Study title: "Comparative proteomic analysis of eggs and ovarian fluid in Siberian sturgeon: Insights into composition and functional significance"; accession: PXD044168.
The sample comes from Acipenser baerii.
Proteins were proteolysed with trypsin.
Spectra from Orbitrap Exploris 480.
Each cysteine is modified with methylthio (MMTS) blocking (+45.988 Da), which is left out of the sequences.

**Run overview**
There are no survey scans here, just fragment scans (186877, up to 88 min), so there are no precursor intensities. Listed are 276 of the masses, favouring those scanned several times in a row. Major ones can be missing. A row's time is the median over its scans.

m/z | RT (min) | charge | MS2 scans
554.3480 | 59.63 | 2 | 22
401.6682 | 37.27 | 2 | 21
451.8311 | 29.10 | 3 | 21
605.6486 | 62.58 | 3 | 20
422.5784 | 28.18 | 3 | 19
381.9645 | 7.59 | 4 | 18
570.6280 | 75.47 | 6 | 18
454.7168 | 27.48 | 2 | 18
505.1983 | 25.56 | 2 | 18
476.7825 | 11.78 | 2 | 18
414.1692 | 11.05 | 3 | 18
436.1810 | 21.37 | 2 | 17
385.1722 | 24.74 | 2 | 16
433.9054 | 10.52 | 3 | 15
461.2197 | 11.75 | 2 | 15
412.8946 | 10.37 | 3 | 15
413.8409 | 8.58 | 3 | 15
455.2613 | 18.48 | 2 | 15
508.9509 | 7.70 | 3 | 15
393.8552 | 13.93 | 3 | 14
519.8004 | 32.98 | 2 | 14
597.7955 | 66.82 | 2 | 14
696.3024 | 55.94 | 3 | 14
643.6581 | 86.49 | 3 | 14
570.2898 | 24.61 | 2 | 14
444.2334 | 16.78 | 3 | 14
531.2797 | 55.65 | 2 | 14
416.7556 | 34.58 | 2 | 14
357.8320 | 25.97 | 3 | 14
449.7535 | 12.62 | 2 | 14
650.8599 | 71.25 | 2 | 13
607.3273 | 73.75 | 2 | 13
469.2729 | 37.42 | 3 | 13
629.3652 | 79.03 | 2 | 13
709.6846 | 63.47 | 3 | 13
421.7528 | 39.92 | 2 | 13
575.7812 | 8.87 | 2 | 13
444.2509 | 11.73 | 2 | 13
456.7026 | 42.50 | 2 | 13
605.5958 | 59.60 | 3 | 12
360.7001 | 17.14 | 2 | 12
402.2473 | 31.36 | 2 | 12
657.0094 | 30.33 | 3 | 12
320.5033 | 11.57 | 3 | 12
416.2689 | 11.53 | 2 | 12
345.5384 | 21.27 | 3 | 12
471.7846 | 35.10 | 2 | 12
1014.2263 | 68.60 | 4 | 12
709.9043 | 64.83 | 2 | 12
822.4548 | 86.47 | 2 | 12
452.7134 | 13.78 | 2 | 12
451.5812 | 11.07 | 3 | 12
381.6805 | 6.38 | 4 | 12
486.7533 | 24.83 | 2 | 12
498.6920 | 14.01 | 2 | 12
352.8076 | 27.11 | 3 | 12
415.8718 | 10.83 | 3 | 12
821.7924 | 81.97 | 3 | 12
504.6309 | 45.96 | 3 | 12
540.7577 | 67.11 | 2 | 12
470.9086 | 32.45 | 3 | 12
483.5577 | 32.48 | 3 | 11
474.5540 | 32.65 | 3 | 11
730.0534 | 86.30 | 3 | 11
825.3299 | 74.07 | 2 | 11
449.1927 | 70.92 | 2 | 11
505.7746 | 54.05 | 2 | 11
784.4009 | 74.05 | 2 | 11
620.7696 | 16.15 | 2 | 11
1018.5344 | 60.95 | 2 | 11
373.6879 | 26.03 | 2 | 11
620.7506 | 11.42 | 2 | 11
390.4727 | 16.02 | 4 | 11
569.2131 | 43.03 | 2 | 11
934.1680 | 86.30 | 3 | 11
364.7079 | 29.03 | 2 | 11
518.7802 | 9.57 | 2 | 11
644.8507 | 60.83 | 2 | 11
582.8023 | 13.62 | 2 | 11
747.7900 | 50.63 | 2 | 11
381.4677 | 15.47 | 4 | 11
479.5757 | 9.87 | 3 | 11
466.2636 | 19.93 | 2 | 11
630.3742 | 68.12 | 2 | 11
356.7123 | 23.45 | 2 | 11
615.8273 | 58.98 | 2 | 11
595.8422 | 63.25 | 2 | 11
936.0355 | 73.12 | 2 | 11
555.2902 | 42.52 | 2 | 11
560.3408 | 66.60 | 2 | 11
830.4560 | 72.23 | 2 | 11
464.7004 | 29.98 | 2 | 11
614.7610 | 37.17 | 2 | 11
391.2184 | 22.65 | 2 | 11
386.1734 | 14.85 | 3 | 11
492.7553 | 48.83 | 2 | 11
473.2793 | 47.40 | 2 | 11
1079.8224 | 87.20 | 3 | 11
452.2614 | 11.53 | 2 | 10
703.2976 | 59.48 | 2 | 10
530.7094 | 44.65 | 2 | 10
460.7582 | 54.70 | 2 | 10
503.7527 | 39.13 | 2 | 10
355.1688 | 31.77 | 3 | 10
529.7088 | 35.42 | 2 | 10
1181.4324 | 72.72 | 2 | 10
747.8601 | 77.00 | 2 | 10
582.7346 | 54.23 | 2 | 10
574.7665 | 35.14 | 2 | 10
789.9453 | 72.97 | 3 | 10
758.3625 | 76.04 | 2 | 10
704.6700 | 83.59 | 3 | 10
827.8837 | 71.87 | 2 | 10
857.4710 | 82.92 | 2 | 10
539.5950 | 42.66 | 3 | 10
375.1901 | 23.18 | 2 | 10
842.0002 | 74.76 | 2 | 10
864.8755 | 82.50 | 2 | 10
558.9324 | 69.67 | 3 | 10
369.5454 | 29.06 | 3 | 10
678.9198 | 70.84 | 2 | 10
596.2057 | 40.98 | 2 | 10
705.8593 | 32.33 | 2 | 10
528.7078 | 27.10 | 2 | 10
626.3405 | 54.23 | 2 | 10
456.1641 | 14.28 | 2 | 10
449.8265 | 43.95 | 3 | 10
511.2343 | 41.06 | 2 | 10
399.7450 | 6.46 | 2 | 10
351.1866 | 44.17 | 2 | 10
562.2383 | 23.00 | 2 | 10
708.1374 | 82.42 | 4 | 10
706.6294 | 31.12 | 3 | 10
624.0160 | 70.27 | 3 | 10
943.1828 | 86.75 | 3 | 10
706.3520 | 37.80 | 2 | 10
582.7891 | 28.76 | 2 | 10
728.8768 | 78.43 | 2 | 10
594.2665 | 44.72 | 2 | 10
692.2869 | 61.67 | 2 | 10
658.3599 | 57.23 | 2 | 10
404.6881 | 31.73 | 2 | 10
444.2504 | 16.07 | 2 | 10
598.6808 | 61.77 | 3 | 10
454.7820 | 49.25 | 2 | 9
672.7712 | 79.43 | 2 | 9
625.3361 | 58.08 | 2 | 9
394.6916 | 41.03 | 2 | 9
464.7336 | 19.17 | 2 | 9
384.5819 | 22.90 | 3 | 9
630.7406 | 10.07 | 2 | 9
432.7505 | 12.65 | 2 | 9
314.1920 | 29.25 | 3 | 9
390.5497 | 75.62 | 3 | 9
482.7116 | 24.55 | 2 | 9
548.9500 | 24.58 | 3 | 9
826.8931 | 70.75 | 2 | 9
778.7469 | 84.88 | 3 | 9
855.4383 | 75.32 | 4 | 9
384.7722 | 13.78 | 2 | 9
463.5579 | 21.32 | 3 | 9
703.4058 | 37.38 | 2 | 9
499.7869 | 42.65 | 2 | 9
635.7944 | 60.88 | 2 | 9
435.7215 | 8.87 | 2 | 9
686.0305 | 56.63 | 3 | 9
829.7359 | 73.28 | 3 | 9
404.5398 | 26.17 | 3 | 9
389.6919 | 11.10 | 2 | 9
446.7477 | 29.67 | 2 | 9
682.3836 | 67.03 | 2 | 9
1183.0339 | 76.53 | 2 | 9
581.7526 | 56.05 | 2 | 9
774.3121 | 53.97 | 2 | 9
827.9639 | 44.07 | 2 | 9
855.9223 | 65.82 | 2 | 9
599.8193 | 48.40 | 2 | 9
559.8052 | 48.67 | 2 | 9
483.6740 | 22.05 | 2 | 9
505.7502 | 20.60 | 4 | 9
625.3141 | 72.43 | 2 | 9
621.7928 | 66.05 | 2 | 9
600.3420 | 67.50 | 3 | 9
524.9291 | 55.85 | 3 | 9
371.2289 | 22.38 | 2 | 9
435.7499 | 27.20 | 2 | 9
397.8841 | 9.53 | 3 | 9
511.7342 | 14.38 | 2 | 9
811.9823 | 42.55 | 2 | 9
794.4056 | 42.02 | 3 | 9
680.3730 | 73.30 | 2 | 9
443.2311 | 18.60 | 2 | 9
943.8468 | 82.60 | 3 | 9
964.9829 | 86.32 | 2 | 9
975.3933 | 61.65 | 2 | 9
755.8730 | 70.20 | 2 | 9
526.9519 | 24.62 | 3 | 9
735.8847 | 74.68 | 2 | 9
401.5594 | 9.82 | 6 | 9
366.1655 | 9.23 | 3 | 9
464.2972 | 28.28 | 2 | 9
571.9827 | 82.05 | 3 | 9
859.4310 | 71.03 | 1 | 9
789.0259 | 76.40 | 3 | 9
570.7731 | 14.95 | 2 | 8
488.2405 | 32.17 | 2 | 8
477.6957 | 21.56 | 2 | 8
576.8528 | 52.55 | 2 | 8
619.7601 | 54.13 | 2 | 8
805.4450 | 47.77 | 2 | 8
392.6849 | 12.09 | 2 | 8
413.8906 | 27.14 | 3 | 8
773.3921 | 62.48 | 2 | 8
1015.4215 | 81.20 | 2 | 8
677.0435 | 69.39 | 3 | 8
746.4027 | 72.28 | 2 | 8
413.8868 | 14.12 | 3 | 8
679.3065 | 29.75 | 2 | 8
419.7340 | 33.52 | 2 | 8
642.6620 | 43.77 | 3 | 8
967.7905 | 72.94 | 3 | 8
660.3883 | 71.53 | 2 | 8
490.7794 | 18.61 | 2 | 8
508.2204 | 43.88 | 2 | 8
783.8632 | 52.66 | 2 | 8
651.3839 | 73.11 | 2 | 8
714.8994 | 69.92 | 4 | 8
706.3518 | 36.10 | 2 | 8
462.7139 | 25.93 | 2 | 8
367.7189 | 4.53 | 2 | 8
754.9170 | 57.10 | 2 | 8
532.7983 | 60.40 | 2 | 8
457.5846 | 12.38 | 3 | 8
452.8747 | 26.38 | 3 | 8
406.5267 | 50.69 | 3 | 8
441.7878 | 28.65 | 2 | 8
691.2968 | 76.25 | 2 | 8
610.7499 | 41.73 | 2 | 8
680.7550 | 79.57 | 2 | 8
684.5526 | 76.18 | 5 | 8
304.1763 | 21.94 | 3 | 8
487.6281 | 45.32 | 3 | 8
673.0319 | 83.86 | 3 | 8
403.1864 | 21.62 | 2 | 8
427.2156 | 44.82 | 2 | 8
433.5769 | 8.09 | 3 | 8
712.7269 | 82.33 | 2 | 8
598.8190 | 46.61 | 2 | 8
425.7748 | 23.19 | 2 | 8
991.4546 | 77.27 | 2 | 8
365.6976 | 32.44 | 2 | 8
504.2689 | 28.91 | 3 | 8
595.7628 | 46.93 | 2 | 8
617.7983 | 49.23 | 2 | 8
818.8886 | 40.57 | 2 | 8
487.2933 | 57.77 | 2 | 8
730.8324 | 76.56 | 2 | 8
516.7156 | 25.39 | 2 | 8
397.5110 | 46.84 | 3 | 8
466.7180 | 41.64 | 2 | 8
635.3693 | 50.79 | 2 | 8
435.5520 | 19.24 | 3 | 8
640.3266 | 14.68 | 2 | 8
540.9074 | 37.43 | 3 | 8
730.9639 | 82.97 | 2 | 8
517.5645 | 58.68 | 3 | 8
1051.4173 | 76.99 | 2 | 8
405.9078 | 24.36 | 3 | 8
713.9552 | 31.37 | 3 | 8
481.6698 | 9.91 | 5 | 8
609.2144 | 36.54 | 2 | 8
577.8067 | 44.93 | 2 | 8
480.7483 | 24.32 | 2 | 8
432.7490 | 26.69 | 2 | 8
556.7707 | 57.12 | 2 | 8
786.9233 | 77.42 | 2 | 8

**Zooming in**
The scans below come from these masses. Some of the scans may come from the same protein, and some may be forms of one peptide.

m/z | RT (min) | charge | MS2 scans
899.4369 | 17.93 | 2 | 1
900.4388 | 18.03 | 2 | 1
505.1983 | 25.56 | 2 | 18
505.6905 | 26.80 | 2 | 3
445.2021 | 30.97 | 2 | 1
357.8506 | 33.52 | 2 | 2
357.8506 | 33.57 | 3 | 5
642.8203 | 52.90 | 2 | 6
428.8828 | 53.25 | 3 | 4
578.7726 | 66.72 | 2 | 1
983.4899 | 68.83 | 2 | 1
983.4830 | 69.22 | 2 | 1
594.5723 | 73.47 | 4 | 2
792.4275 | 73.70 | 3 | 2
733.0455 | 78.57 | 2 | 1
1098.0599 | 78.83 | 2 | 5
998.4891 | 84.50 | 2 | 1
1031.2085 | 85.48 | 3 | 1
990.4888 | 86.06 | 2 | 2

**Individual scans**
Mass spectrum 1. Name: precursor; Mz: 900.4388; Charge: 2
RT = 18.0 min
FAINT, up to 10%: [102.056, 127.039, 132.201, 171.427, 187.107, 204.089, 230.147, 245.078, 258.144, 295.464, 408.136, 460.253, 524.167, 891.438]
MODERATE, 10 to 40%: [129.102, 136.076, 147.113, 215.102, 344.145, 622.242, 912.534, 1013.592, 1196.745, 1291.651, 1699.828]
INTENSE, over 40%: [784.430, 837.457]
Annotation:
- Imm-E, 102.056
- y1-H2O+, 129.102
- Imm-Y, 136.076
- y1+, 147.113
- a2+, 187.107
- b2+, 215.102
- int(DE), 245.078
- y2-NH3+, 258.144
- b3+, 344.145
- y4+, 460.253
- b5+, 622.242
- y7+, 784.430
- y8+, 912.534
- y9+, 1013.592
- y11+, 1291.651
Candidates:
* VDEYDYTKPVQGQQK with an M+2 precursor (prob. 99%)
Source protein: Succinate dehydrogenase [ubiquinone] flavoprotein subunit, mitochondrial (sdha, A0AAD8LS36, Acipenser oxyrinchus)

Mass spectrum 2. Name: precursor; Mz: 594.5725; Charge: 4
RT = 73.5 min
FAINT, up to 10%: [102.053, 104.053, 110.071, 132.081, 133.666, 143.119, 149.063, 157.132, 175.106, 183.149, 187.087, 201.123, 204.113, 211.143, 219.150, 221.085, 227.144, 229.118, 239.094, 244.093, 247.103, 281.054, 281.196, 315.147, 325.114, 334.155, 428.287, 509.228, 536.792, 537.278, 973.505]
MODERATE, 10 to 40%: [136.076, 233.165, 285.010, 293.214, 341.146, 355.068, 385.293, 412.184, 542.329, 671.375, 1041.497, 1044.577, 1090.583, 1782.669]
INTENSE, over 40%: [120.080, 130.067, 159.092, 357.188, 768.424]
Annotation:
- a1+, 102.053
- Imm-F, 120.080
- Imm-W, 159.092
- int(PL-CO), 183.149
- int(DL-CO), 201.123
- int(PL), 211.143
- int(DL), 229.118
- int(EN), 244.093
- int(FW), 334.155
- int(PEN), 341.146
- int(APEN), 412.184
- y4+, 428.287
- b9-H2O++, 536.792
- b9-NH3++, 537.278
- y5+, 542.329
- y6+, 671.375
- y7+, 768.424
- b9+, 1090.583
Candidates:
* ETKKEDLVFIFWAPENAPLK (prob. 90%)
Source protein: Atlastin-3 (EOD39_18645, A0A444V069, Acipenser ruthenus)

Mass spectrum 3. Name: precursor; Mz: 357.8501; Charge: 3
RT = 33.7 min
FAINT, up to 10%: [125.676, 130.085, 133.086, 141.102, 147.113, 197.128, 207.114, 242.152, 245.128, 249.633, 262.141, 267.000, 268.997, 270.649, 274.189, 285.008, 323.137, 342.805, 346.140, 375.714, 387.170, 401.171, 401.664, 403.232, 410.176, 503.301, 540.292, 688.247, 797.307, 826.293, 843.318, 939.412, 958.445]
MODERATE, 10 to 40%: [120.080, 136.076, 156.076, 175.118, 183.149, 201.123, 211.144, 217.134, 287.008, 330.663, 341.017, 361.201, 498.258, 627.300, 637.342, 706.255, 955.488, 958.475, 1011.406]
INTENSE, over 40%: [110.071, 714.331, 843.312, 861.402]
Annotation:
- Imm-H, 110.071
- Imm-F, 120.080
- y1+, 175.118
- a2+, 183.149
- b2+, 211.144
- y3++, 249.633
- y2+, 361.201
- y3+, 498.258
- y4+, 627.300
- y5+, 714.331
- y6+, 861.402
- y7+, 958.445
Candidates:
* IPFSEHWR (prob. 99%)
Source protein: Succinate dehydrogenase [ubiquinone] flavoprotein subunit, mitochondrial (sdha, A0AAD8LS36, Acipenser oxyrinchus)

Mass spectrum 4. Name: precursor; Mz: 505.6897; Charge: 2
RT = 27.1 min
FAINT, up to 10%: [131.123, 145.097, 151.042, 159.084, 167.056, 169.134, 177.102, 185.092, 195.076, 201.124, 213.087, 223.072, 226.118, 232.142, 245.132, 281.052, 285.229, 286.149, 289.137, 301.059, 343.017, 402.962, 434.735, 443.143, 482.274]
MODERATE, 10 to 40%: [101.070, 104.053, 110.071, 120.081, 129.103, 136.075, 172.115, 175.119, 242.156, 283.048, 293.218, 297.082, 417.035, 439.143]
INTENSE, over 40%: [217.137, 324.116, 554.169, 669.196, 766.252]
Annotation:
- Imm-M, 104.053
- y1+, 175.119
- int(PD-CO), 185.092
- int(PD), 213.087
- a2+, 217.137
- b2+, 245.132
- y2+, 324.116
- y3+, 439.143
- int(PDN(deam)D), 443.143
- y4+, 554.169
- y5+, 669.196
- y6+, 766.252
Candidates:
* MLPDN(deam)DCR (prob. 99%)
Source protein: Atlastin-3 (EOD39_18645, A0A444V069, Acipenser ruthenus)

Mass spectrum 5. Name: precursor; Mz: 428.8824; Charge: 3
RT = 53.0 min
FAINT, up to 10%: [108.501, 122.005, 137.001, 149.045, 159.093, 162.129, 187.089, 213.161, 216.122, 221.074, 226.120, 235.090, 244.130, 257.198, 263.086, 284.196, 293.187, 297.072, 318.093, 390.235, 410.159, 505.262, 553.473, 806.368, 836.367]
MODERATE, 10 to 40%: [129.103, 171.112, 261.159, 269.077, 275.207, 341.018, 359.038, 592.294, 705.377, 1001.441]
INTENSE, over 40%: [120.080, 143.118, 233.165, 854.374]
Annotation:
- Imm-F, 120.080
- y1-H2O+, 129.103
- a2+, 143.118
- b2+, 171.112
- int(VL), 213.161
- int(LF-CO), 233.165
- y4-H2O++, 244.130
- y2-H2O+, 257.198
- int(LF), 261.159
- int(CL), 263.086
- int(FC-CO), 269.077
- y2+, 275.207
- b3+, 284.196
- int(FC), 297.072
- int(SDD), 318.093
- y3+, 390.235
- int(LFC), 410.159
- y4+, 505.262
- y5+, 592.294
- y6+, 705.377
- y7-H2O+, 836.367
- y7+, 854.374
- y8+, 1001.441
Candidates:
* AVLFCLSDDKK (prob. 99%)
Source protein: Atlastin-3 (EOD39_18645, A0A444V069, Acipenser ruthenus)

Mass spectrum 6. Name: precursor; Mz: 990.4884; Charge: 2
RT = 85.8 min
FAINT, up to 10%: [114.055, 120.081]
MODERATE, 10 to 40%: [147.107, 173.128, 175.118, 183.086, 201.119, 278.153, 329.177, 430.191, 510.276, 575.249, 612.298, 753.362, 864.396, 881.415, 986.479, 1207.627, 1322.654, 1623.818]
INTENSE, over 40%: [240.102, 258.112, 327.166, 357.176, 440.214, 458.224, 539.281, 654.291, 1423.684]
Annotation:
- b1+, 114.055
- Imm-F, 120.081
- b3-H2O+, 240.102
- b3+, 258.112
- y2+, 278.153
- b4+, 357.176
- int(VTDN), 430.191
- b5-H2O+, 440.214
- b5+, 458.224
- b6-H2O+, 539.281
- y5+, 654.291
- y6+, 753.362
- y7-NH3+, 864.396
- y7+, 881.415
- b10+, 986.479
- y10+, 1207.627
- y11+, 1322.654
- y12+, 1423.684
- y14+, 1623.818
Candidates:
* (ac)-ASGVTVTDNVIQVFNDMK (prob. 99%)
Source protein: Atlastin-3 (EOD39_18645, A0A444V069, Acipenser ruthenus)

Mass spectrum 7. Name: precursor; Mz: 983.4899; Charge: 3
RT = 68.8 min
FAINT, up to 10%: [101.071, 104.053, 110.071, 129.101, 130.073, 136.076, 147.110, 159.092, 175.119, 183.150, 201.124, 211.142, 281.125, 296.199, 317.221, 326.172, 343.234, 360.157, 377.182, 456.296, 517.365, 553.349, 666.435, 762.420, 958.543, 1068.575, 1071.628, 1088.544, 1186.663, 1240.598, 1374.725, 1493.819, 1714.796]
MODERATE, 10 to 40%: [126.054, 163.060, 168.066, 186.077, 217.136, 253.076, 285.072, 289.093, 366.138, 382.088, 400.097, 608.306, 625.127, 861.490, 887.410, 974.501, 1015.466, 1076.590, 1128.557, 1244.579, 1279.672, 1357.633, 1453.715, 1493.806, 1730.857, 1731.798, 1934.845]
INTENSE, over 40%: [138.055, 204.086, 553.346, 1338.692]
Annotation:
- Imm-Y, 136.076
- y1+, 175.119
- b2+, 201.124
- b3-H2O+, 296.199
- y4+, 456.296
- y5+, 553.346
- y6+, 666.435
- b6+, 762.420
- b8+, 958.543
- b9+, 1071.628
- y10+, 1088.544
- b10+, 1186.663
- y22-NH3++, 1244.579
- b12+, 1374.725
Candidates:
* VTLEYRPVIDTSLNEEDCSAIPPAIR with an M+1 precursor (prob. 85%)
Source protein: Succinate dehydrogenase [ubiquinone] flavoprotein subunit, mitochondrial (sdha, A0AAD8LS36, Acipenser oxyrinchus)

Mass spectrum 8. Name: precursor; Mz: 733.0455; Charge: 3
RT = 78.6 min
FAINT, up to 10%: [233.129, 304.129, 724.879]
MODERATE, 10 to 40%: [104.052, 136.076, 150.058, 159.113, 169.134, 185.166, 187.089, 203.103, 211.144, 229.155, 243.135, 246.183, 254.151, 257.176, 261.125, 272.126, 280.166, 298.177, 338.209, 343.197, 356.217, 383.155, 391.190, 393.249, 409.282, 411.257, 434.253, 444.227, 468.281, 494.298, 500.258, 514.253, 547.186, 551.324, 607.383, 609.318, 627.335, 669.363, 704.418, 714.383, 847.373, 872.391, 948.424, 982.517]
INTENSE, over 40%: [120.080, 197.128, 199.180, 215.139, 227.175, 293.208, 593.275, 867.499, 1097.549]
Annotation:
- Imm-F, 120.080
- Imm-Y, 136.076
- y3++, 197.128
- int(IL-CO), 199.180
- a2+, 215.139
- int(IL), 227.175
- y2-NH3+, 229.155
- int(PY-CO), 233.129
- b2+, 243.135
- y2+, 246.183
- int(PY), 261.125
- int(VGD), 272.126
- b3-H2O+, 338.209
- b3+, 356.217
- y3+, 393.249
- y7++, 434.253
- y4+, 494.298
- y5+, 607.383
- b6-H2O+, 609.318
- b6+, 627.335
- y7+, 867.499
- y8+, 982.517
- y9+, 1097.549
Candidates:
* EILVGDVGESVDDPYLTFVK with an M+2 precursor (prob. 99%)
Source protein: Atlastin-3 (EOD39_18645, A0A444V069, Acipenser ruthenus)

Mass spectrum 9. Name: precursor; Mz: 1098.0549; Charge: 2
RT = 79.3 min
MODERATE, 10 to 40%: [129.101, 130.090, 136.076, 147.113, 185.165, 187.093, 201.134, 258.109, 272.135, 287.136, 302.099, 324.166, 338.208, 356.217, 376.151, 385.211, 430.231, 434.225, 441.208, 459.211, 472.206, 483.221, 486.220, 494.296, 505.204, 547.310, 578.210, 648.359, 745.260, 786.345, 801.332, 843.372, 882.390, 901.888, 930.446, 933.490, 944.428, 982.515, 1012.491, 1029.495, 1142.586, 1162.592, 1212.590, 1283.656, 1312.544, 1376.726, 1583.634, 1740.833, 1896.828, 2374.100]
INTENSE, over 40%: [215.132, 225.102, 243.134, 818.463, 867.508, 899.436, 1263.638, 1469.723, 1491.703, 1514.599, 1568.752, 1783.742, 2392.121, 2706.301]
Annotation:
- y1-H2O+, 129.101
- Imm-Y, 136.076
- y1+, 147.113
- b2+, 243.134
- b3-H2O+, 338.208
- b3+, 356.217
- int(DPY), 376.151
- int(LVGD), 385.211
- y4+, 494.296
- y7+, 867.508
- y8+, 982.515
- y11+, 1283.656
- y13+, 1469.723
- y16+, 1740.833
Candidates:
* EILVGDVGESVDDPYLTFVK (prob. 90%)
Source protein: Atlastin-3 (EOD39_18645, A0A444V069, Acipenser ruthenus)

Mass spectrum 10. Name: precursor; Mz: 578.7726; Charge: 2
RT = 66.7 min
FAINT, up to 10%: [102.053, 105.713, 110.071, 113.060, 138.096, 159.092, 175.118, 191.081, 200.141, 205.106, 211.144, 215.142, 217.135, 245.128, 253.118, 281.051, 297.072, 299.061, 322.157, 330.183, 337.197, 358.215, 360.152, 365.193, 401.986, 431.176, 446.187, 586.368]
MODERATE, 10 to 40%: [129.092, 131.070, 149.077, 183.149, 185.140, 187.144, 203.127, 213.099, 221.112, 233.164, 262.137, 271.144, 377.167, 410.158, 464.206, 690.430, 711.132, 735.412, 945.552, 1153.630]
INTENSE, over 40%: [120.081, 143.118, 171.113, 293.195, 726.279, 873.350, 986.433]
Relative to scan 5, the neutral mass is about 128.09 Da lighter. Shared peaks include scan 5's b2+. Moved by the same mass: that scan's y3+ to 262.137 (y2+ here), y4+ to 377.167 (y3+ here), y7+ to 726.279 (y6+ here), y8+ to 873.350 (y7+ here).
Annotation:
- Imm-F, 120.081
- a2+, 143.118
- b2+, 171.113
- y2+, 262.137
- int(FC), 297.072
- y3+, 377.167
- int(LFC), 410.158
- int(LSDD), 431.176
- y4-H2O+, 446.187
- y6+, 726.279
- y7+, 873.350
- y8+, 986.433
Candidates:
* AVLFCLSDDK (prob. 99%)
Source protein: Atlastin-3 (EOD39_18645, A0A444V069, Acipenser ruthenus)

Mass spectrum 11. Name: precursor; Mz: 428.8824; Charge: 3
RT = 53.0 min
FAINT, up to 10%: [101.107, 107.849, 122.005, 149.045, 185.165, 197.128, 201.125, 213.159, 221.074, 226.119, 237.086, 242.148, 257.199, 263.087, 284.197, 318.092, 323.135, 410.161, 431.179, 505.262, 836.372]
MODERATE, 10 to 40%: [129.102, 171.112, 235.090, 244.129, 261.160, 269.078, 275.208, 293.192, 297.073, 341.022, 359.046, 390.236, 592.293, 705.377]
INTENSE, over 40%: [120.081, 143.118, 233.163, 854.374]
The same precursor as scan 5 and at about the same time. Recurring here: that scan's b2+, b3+, y2+, y3+, y4+, y5+, y6+ and y7+.
Annotation:
- Imm-K, 101.107
- Imm-F, 120.081
- y1-H2O+, 129.102
- a2+, 143.118
- b2+, 171.112
- int(VL-CO), 185.165
- int(LS), 201.125
- int(VL), 213.159
- int(LF-CO), 233.163
- y4-H2O++, 244.129
- y2-H2O+, 257.199
- int(LF), 261.160
- int(CL), 263.087
- int(FC-CO), 269.078
- y2+, 275.208
- b3+, 284.197
- int(FC), 297.073
- int(SDD), 318.092
- y3+, 390.236
- int(LSDD), 431.179
- y4+, 505.262
- y5+, 592.293
- y6+, 705.377
- y7-H2O+, 836.372
- y7+, 854.374
Candidates:
* AVLFCLSDDKK (prob. 99%)
Source protein: Atlastin-3 (EOD39_18645, A0A444V069, Acipenser ruthenus)

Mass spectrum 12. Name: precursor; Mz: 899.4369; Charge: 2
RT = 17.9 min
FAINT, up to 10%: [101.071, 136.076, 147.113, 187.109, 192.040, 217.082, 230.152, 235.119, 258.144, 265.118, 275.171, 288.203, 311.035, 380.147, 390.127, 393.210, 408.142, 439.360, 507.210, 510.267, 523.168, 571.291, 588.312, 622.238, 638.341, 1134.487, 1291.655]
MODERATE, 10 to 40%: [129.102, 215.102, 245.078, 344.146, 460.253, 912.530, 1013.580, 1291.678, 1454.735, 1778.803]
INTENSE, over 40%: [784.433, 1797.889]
Annotation:
- Imm-Q, 101.071
- y1-H2O+, 129.102
- Imm-Y, 136.076
- y1+, 147.113
- a2+, 187.109
- b2+, 215.102
- int(DE-CO), 217.082
- int(TK), 230.152
- int(DE), 245.078
- y2-NH3+, 258.144
- int(YT), 265.118
- y2+, 275.171
- b3+, 344.146
- int(DYT), 380.147
- int(DEY), 408.142
- y4+, 460.253
- b4+, 507.210
- int(PVQGQ), 510.267
- int(DEYD), 523.168
- y5-NH3+, 571.291
- y5+, 588.312
- b5+, 622.238
- y7+, 784.433
- y8+, 912.530
- y9+, 1013.580
- y11+, 1291.655
- y12+, 1454.735
Candidates:
* VDEYDYTKPVQGQQK (prob. 99%)
Source protein: Succinate dehydrogenase [ubiquinone] flavoprotein subunit, mitochondrial (sdha, A0AAD8LS36, Acipenser oxyrinchus)

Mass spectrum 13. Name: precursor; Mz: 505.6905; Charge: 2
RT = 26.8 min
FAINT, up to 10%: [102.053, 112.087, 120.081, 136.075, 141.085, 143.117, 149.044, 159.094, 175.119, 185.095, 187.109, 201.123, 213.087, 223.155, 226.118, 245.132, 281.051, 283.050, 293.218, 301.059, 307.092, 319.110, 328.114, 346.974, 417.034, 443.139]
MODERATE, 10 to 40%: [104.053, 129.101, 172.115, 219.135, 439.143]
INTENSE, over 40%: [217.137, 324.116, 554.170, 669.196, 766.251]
The same precursor as scan 4 and at about the same time. The peaks in common include scan 4's b2+, y1+, y2+, y3+, y4+, y5+ and y6+.
Annotation:
- Imm-M, 104.053
- Imm-R-NH3, 112.087
- y1+, 175.119
- int(PD), 213.087
- a2+, 217.137
- b2+, 245.132
- y2-NH3+, 307.092
- y2+, 324.116
- int(PDN(deam)), 328.114
- y3+, 439.143
- int(PDN(deam)D), 443.139
- y4+, 554.170
- y5+, 669.196
- y6+, 766.251
Candidates:
* MLPDN(deam)DCR (prob. 99%)
Source protein: Atlastin-3 (EOD39_18645, A0A444V069, Acipenser ruthenus)

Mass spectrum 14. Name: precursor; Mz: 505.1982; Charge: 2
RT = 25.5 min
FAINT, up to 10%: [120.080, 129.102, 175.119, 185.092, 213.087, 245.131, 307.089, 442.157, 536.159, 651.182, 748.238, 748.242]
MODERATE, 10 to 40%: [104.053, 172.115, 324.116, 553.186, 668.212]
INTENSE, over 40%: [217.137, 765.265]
Against scan 4, this peptide measures about 0.98 Da lighter. Shared peaks include that scan's b2+, y1+ and y2+. Moved by the same mass: that scan's y4+ to 553.186, y5+ to 668.212, y6+ to 765.265.
Annotation:
- Imm-M, 104.053
- y1+, 175.119
- int(PD-CO), 185.092
- int(PD), 213.087
- a2+, 217.137
- b2+, 245.131
- y2-NH3+, 307.089
- y2+, 324.116
- int(PDND), 442.157
- y4-NH3+, 536.159
- y4+, 553.186
- y5-NH3+, 651.182
- y5+, 668.212
- y6-NH3+, 748.238
- y6+, 765.265
Candidates:
* MLPDNDCR (prob. 99%)
Source protein: Atlastin-3 (EOD39_18645, A0A444V069, Acipenser ruthenus)

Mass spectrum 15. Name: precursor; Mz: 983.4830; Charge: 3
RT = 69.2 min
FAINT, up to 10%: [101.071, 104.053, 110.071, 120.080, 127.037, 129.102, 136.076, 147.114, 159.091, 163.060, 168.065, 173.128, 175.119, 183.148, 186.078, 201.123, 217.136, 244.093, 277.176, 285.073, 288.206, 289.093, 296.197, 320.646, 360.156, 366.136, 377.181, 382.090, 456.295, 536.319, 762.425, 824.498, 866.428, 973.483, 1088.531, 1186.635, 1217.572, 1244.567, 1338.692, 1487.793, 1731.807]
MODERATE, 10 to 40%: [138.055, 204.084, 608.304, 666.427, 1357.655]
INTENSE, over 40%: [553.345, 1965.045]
Annotation:
- Imm-Y, 136.076
- a2+, 173.128
- y1+, 175.119
- b2+, 201.123
- y5++, 277.176
- y2+, 288.206
- b3-H2O+, 296.197
- y4+, 456.295
- b9++, 536.319
- y5+, 553.345
- y6+, 666.427
- b6+, 762.425
- y8+, 824.498
- b15++, 866.428
- y9+, 973.483
- y10+, 1088.531
- b10+, 1186.635
- y11+, 1217.572
- b13+, 1487.793
Candidates:
* VTLEYRPVIDTSLN(deam)EEDCSAIPPAIR (prob. 85%)
* VTLEYRPVIDTSLNEEDCSAIPPAIR with an M+1 precursor (prob. 5%)
The extra dalton could be deamidation or an isotope peak.
Source protein: Succinate dehydrogenase [ubiquinone] flavoprotein subunit, mitochondrial (sdha, A0AAD8LS36, Acipenser oxyrinchus)

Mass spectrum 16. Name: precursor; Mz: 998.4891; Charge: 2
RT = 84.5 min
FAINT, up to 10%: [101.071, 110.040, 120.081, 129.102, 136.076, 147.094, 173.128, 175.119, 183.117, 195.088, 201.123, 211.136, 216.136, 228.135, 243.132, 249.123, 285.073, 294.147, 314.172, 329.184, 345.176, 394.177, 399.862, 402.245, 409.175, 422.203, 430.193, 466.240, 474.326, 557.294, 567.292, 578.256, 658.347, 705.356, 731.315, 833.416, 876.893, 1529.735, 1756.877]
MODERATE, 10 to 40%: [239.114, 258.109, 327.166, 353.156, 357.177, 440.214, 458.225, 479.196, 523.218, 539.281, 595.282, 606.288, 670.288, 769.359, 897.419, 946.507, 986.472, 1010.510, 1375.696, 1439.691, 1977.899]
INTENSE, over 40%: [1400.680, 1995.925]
Relative to scan 6, the neutral mass is about 16.00 Da heavier. Shared peaks include scan 6's b3+, b4+, b5+ and b10+. Shifted by that mass: scan 6's y2+ to 294.147, y5+ to 670.288, y6+ to 769.359, y7+ to 897.419, y12+ to 1439.691.
Annotation:
- Imm-Q, 101.071
- Imm-F, 120.081
- y1-H2O+, 129.102
- b3+, 258.109
- y2+, 294.147
- a4+, 329.184
- y3-CH4SO+, 345.176
- b4+, 357.177
- y3+, 409.175
- int(VTDN), 430.193
- b5-H2O+, 440.214
- b5+, 458.225
- y4+, 523.218
- b6-H2O+, 539.281
- b6+, 557.294
- y5-CH4SO+, 606.288
- b7+, 658.347
- y5+, 670.288
- y6-CH4SO+, 705.356
- y6+, 769.359
- y7-CH4SO+, 833.416
- y7+, 897.419
- y8-CH4SO+, 946.507
- b10+, 986.472
- y8+, 1010.510
- y12-CH4SO+, 1375.696
- y12+, 1439.691
Candidates:
* (ac)-ASGVTVTDNVIQVFNDM(ox)K (prob. 99%)
Source protein: Atlastin-3 (EOD39_18645, A0A444V069, Acipenser ruthenus)

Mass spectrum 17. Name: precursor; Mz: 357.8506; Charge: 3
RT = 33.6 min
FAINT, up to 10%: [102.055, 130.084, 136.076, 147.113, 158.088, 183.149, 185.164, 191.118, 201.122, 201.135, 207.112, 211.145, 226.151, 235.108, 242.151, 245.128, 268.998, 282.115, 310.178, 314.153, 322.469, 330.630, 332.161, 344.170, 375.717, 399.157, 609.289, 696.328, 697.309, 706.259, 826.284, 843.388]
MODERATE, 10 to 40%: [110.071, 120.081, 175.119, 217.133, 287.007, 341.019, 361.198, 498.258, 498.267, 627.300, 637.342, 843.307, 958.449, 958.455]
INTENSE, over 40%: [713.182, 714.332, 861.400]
The same precursor as scan 3 and at about the same time. Shared peaks include that scan's b2+, y1+, y2+, y3+, y4+, y5+, y6+ and y7+.
Annotation:
- Imm-E, 102.055
- Imm-H, 110.071
- Imm-F, 120.081
- y1+, 175.119
- a2+, 183.149
- int(FS-CO), 207.112
- b2+, 211.145
- int(PF-CO), 217.133
- int(FS), 235.108
- int(PF), 245.128
- y4++, 314.153
- int(PFS), 332.161
- y2-NH3+, 344.170
- y2+, 361.198
- y3+, 498.258
- y4-H2O+, 609.289
- y4+, 627.300
- y5-H2O+, 696.328
- y5-NH3+, 697.309
- y5+, 714.332
- y6-H2O+, 843.388
- y6+, 861.400
- y7+, 958.455
Candidates:
* IPFSEHWR (prob. 99%)
Source protein: Succinate dehydrogenase [ubiquinone] flavoprotein subunit, mitochondrial (sdha, A0AAD8LS36, Acipenser oxyrinchus)

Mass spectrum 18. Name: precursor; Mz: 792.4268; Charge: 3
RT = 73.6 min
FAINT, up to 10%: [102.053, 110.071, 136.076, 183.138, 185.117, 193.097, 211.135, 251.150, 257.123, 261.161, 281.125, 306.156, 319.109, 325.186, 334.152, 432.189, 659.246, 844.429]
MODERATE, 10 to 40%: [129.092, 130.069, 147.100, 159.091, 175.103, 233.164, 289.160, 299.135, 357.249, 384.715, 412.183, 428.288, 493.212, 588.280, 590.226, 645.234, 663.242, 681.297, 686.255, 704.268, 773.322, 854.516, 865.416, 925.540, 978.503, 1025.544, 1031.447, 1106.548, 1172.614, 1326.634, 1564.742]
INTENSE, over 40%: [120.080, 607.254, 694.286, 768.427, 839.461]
Annotation:
- Imm-F, 120.080
- Imm-W, 159.091
- y3+, 357.249
- y7++, 384.715
- int(APEN), 412.183
- y4+, 428.288
- y7+, 768.427
- y8+, 839.461
- b7+, 844.429
- y9+, 1025.544
- y10+, 1172.614
Candidates:
* ETKKEDLVFIFWAPENAPLK (prob. 90%)
Source protein: Atlastin-3 (EOD39_18645, A0A444V069, Acipenser ruthenus)

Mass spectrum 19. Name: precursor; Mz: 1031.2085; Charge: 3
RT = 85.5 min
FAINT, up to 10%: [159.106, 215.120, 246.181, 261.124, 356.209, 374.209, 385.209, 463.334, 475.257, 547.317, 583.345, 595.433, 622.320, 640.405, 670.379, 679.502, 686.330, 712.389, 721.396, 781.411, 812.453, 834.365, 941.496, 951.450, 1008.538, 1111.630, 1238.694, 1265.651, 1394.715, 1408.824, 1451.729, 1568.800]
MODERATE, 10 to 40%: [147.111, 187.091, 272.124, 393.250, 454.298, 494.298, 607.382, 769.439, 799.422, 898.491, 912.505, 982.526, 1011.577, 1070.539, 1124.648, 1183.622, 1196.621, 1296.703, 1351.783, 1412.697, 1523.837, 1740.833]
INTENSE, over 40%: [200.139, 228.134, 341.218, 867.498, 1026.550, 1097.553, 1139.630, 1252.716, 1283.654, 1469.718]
Relative to scan 9, the neutral mass is about 896.51 Da heavier. The peaks in common include that scan's y1+, y4+, y7+, y8+, y11+, y13+ and y16+. Moved by the same mass: scan 9's b2+ to 1139.630 (b10+ here), b3+ to 1252.716 (b11+ here).
Annotation:
- y1+, 147.111
- a2+, 200.139
- b2+, 228.134
- y2+, 246.181
- int(PY), 261.124
- int(VGD), 272.124
- b3+, 341.218
- int(PYL), 374.209
- int(LVGD), 385.209
- y3+, 393.250
- int(PYLT), 475.257
- y4+, 494.298
- b5+, 583.345
- y5+, 607.382
- int(PYLTF), 622.320
- b6+, 712.389
- int(PYLTFV), 721.396
- y7+, 867.498
- y8+, 982.526
- b9-H2O+, 1008.538
- b9+, 1026.550
- y9+, 1097.553
- a10+, 1111.630
- b10+, 1139.630
- y10+, 1196.621
- b11+, 1252.716
- y11-H2O+, 1265.651
- y11+, 1283.654
- b12+, 1351.783
- y12+, 1412.697
- y13+, 1469.718
- b14+, 1523.837
- y16+, 1740.833
Candidates:
* NIILEEGKEILVGDVGESVDDPYLTFVK (prob. 99%)
Source protein: Atlastin-3 (EOD39_18645, A0A444V069, Acipenser ruthenus)

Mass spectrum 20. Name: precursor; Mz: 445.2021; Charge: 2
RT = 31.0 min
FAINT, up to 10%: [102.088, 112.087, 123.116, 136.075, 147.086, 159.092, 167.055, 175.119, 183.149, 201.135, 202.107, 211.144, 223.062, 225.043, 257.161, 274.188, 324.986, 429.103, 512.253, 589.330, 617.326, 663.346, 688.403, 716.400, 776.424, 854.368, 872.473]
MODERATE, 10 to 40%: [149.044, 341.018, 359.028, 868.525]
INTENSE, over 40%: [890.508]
Annotation: no assignments
Candidates: unassigned

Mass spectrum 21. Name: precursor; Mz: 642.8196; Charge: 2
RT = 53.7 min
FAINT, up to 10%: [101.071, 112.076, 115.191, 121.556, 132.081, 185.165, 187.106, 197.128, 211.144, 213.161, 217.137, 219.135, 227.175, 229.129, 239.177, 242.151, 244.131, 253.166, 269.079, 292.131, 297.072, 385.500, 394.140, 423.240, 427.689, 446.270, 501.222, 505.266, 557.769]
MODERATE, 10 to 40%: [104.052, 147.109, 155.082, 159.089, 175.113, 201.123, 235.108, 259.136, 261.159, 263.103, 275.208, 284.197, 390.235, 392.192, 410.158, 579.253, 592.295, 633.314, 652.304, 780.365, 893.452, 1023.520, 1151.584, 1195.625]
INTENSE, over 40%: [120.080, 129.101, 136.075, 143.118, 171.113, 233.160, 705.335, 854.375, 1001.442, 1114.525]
Same neutral mass as scan 5, at another charge. Shared peaks include scan 5's b2+, b3+, y2+, y3+, y4+, y5+, y7+ and y8+.
Annotation:
- Imm-F, 120.080
- y1-H2O+, 129.101
- a2+, 143.118
- b2+, 171.113
- int(VL-CO), 185.165
- int(LS), 201.123
- int(VL), 213.161
- int(DK), 244.131
- int(LF), 261.159
- int(FC-CO), 269.079
- y2+, 275.208
- b3+, 284.197
- int(FC), 297.072
- y3+, 390.235
- int(LFC), 410.158
- y7++, 427.689
- y8++, 501.222
- y4+, 505.266
- y9++, 557.769
- y5+, 592.295
- y7+, 854.375
- y8+, 1001.442
- y9+, 1114.525
Candidates:
* AVLFCLSDDKK (prob. 99%)
Source protein: Atlastin-3 (EOD39_18645, A0A444V069, Acipenser ruthenus)
Probable co-eluting peptide: DFMIQGGDFTR, charge 2, m/z 643.80; its peaks: b2+ 263.103, b3+ 394.140, y6+ 652.304, y7+ 780.365, y8+ 893.452

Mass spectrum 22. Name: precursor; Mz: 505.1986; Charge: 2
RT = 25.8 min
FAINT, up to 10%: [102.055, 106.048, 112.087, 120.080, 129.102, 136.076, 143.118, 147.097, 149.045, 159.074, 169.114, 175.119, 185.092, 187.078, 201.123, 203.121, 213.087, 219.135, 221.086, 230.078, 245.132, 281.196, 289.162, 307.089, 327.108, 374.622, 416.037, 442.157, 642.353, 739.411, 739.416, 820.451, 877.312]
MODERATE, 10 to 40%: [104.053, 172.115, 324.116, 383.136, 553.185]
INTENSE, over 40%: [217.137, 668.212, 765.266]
The same precursor as scan 14 and at about the same time. Shared peaks include that scan's b2+, y1+, y2+, y4+, y5+ and y6+.
Annotation:
- Imm-M, 104.053
- Imm-R-NH3, 112.087
- y1+, 175.119
- int(PD-CO), 185.092
- int(PD), 213.087
- a2+, 217.137
- int(DN), 230.078
- b2+, 245.132
- y2-NH3+, 307.089
- y2+, 324.116
- y6-NH3++, 374.622
- y6++, 383.136
- int(PDND), 442.157
- y4+, 553.185
- y5+, 668.212
- y6+, 765.266
Candidates:
* MLPDNDCR (prob. 99%)
Source protein: Atlastin-3 (EOD39_18645, A0A444V069, Acipenser ruthenus)

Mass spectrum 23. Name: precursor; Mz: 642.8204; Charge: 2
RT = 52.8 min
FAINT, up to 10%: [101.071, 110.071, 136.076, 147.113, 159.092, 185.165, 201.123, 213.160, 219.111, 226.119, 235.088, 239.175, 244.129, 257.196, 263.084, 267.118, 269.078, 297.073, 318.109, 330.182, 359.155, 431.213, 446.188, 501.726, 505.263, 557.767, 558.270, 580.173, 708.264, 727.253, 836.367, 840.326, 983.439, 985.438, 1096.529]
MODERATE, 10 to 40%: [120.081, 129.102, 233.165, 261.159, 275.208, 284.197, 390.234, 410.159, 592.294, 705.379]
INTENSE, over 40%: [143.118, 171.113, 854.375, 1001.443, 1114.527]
Same neutral mass as scan 5, in a different charge state and at about the same time. Shared peaks include that scan's b3+, y2+, y3+, y4+, y5+, y6+, y7+ and y8+.
Annotation:
- Imm-F, 120.081
- y1-H2O+, 129.102
- a2+, 143.118
- y1+, 147.113
- b2+, 171.113
- int(VL-CO), 185.165
- int(LS), 201.123
- int(VL), 213.160
- int(LF-CO), 233.165
- int(DK), 244.129
- y2-H2O+, 257.196
- int(LF), 261.159
- int(FC-CO), 269.078
- y2+, 275.208
- b3+, 284.197
- int(FC), 297.073
- int(DDK), 359.155
- y3+, 390.234
- int(LFC), 410.159
- int(SDDK), 446.188
- y4+, 505.263
- y9++, 557.767
- y9++ isotope, 558.270
- y5+, 592.294
- y6+, 705.379
- y7-H2O+, 836.367
- y7+, 854.375
- y8-H2O+, 983.439
- y8+, 1001.443
- y9+, 1114.527
Candidates:
* AVLFCLSDDKK (prob. 99%)
Source protein: Atlastin-3 (EOD39_18645, A0A444V069, Acipenser ruthenus)

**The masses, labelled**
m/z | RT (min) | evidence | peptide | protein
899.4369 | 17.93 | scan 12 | VDEYDYTKPVQGQQK | sdha
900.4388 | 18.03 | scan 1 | VDEYDYTKPVQGQQK with an M+2 precursor | sdha
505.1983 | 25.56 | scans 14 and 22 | MLPDNDCR | Atlastin-3 (A0A444V069)
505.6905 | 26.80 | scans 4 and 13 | MLPDN(deam)DCR | Atlastin-3 (A0A444V069)
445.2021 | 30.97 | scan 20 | no label | -
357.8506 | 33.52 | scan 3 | IPFSEHWR | sdha
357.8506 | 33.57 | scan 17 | IPFSEHWR | sdha
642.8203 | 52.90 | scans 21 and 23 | AVLFCLSDDKK | Atlastin-3 (A0A444V069)
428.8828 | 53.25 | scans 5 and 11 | AVLFCLSDDKK | Atlastin-3 (A0A444V069)
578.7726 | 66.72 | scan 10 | AVLFCLSDDK | Atlastin-3 (A0A444V069)
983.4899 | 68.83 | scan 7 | VTLEYRPVIDTSLNEEDCSAIPPAIR with an M+1 precursor | sdha
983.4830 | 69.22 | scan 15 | VTLEYRPVIDTSLN(deam)EEDCSAIPPAIR | sdha
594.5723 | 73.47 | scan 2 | ETKKEDLVFIFWAPENAPLK | Atlastin-3 (A0A444V069)
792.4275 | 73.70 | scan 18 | ETKKEDLVFIFWAPENAPLK | Atlastin-3 (A0A444V069)
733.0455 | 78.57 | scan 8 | EILVGDVGESVDDPYLTFVK with an M+2 precursor | Atlastin-3 (A0A444V069)
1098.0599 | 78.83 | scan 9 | EILVGDVGESVDDPYLTFVK | Atlastin-3 (A0A444V069)
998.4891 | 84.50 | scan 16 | (ac)-ASGVTVTDNVIQVFNDM(ox)K | Atlastin-3 (A0A444V069)
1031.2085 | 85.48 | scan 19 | NIILEEGKEILVGDVGESVDDPYLTFVK | Atlastin-3 (A0A444V069)
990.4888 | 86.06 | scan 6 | (ac)-ASGVTVTDNVIQVFNDMK | Atlastin-3 (A0A444V069)

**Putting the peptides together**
- Scans 1, 3, 7, 12, 15 and 17: 3 peptides of Succinate dehydrogenase [ubiquinone] flavoprotein subunit, mitochondrial (sdha, A0AAD8LS36, Acipenser oxyrinchus). These scans cover residues 600-622 and 635-660 of its 662 residues.
- Scans 2, 4, 5, 6, 8, 9, 10, 11, 13, 14, 16, 18, 19, 21, 22 and 23: 7 peptides of Atlastin-3 (EOD39_18645, A0A444V069, Acipenser ruthenus). These scans cover residues 308-325, 341-387 and 399-418 of its 472 residues.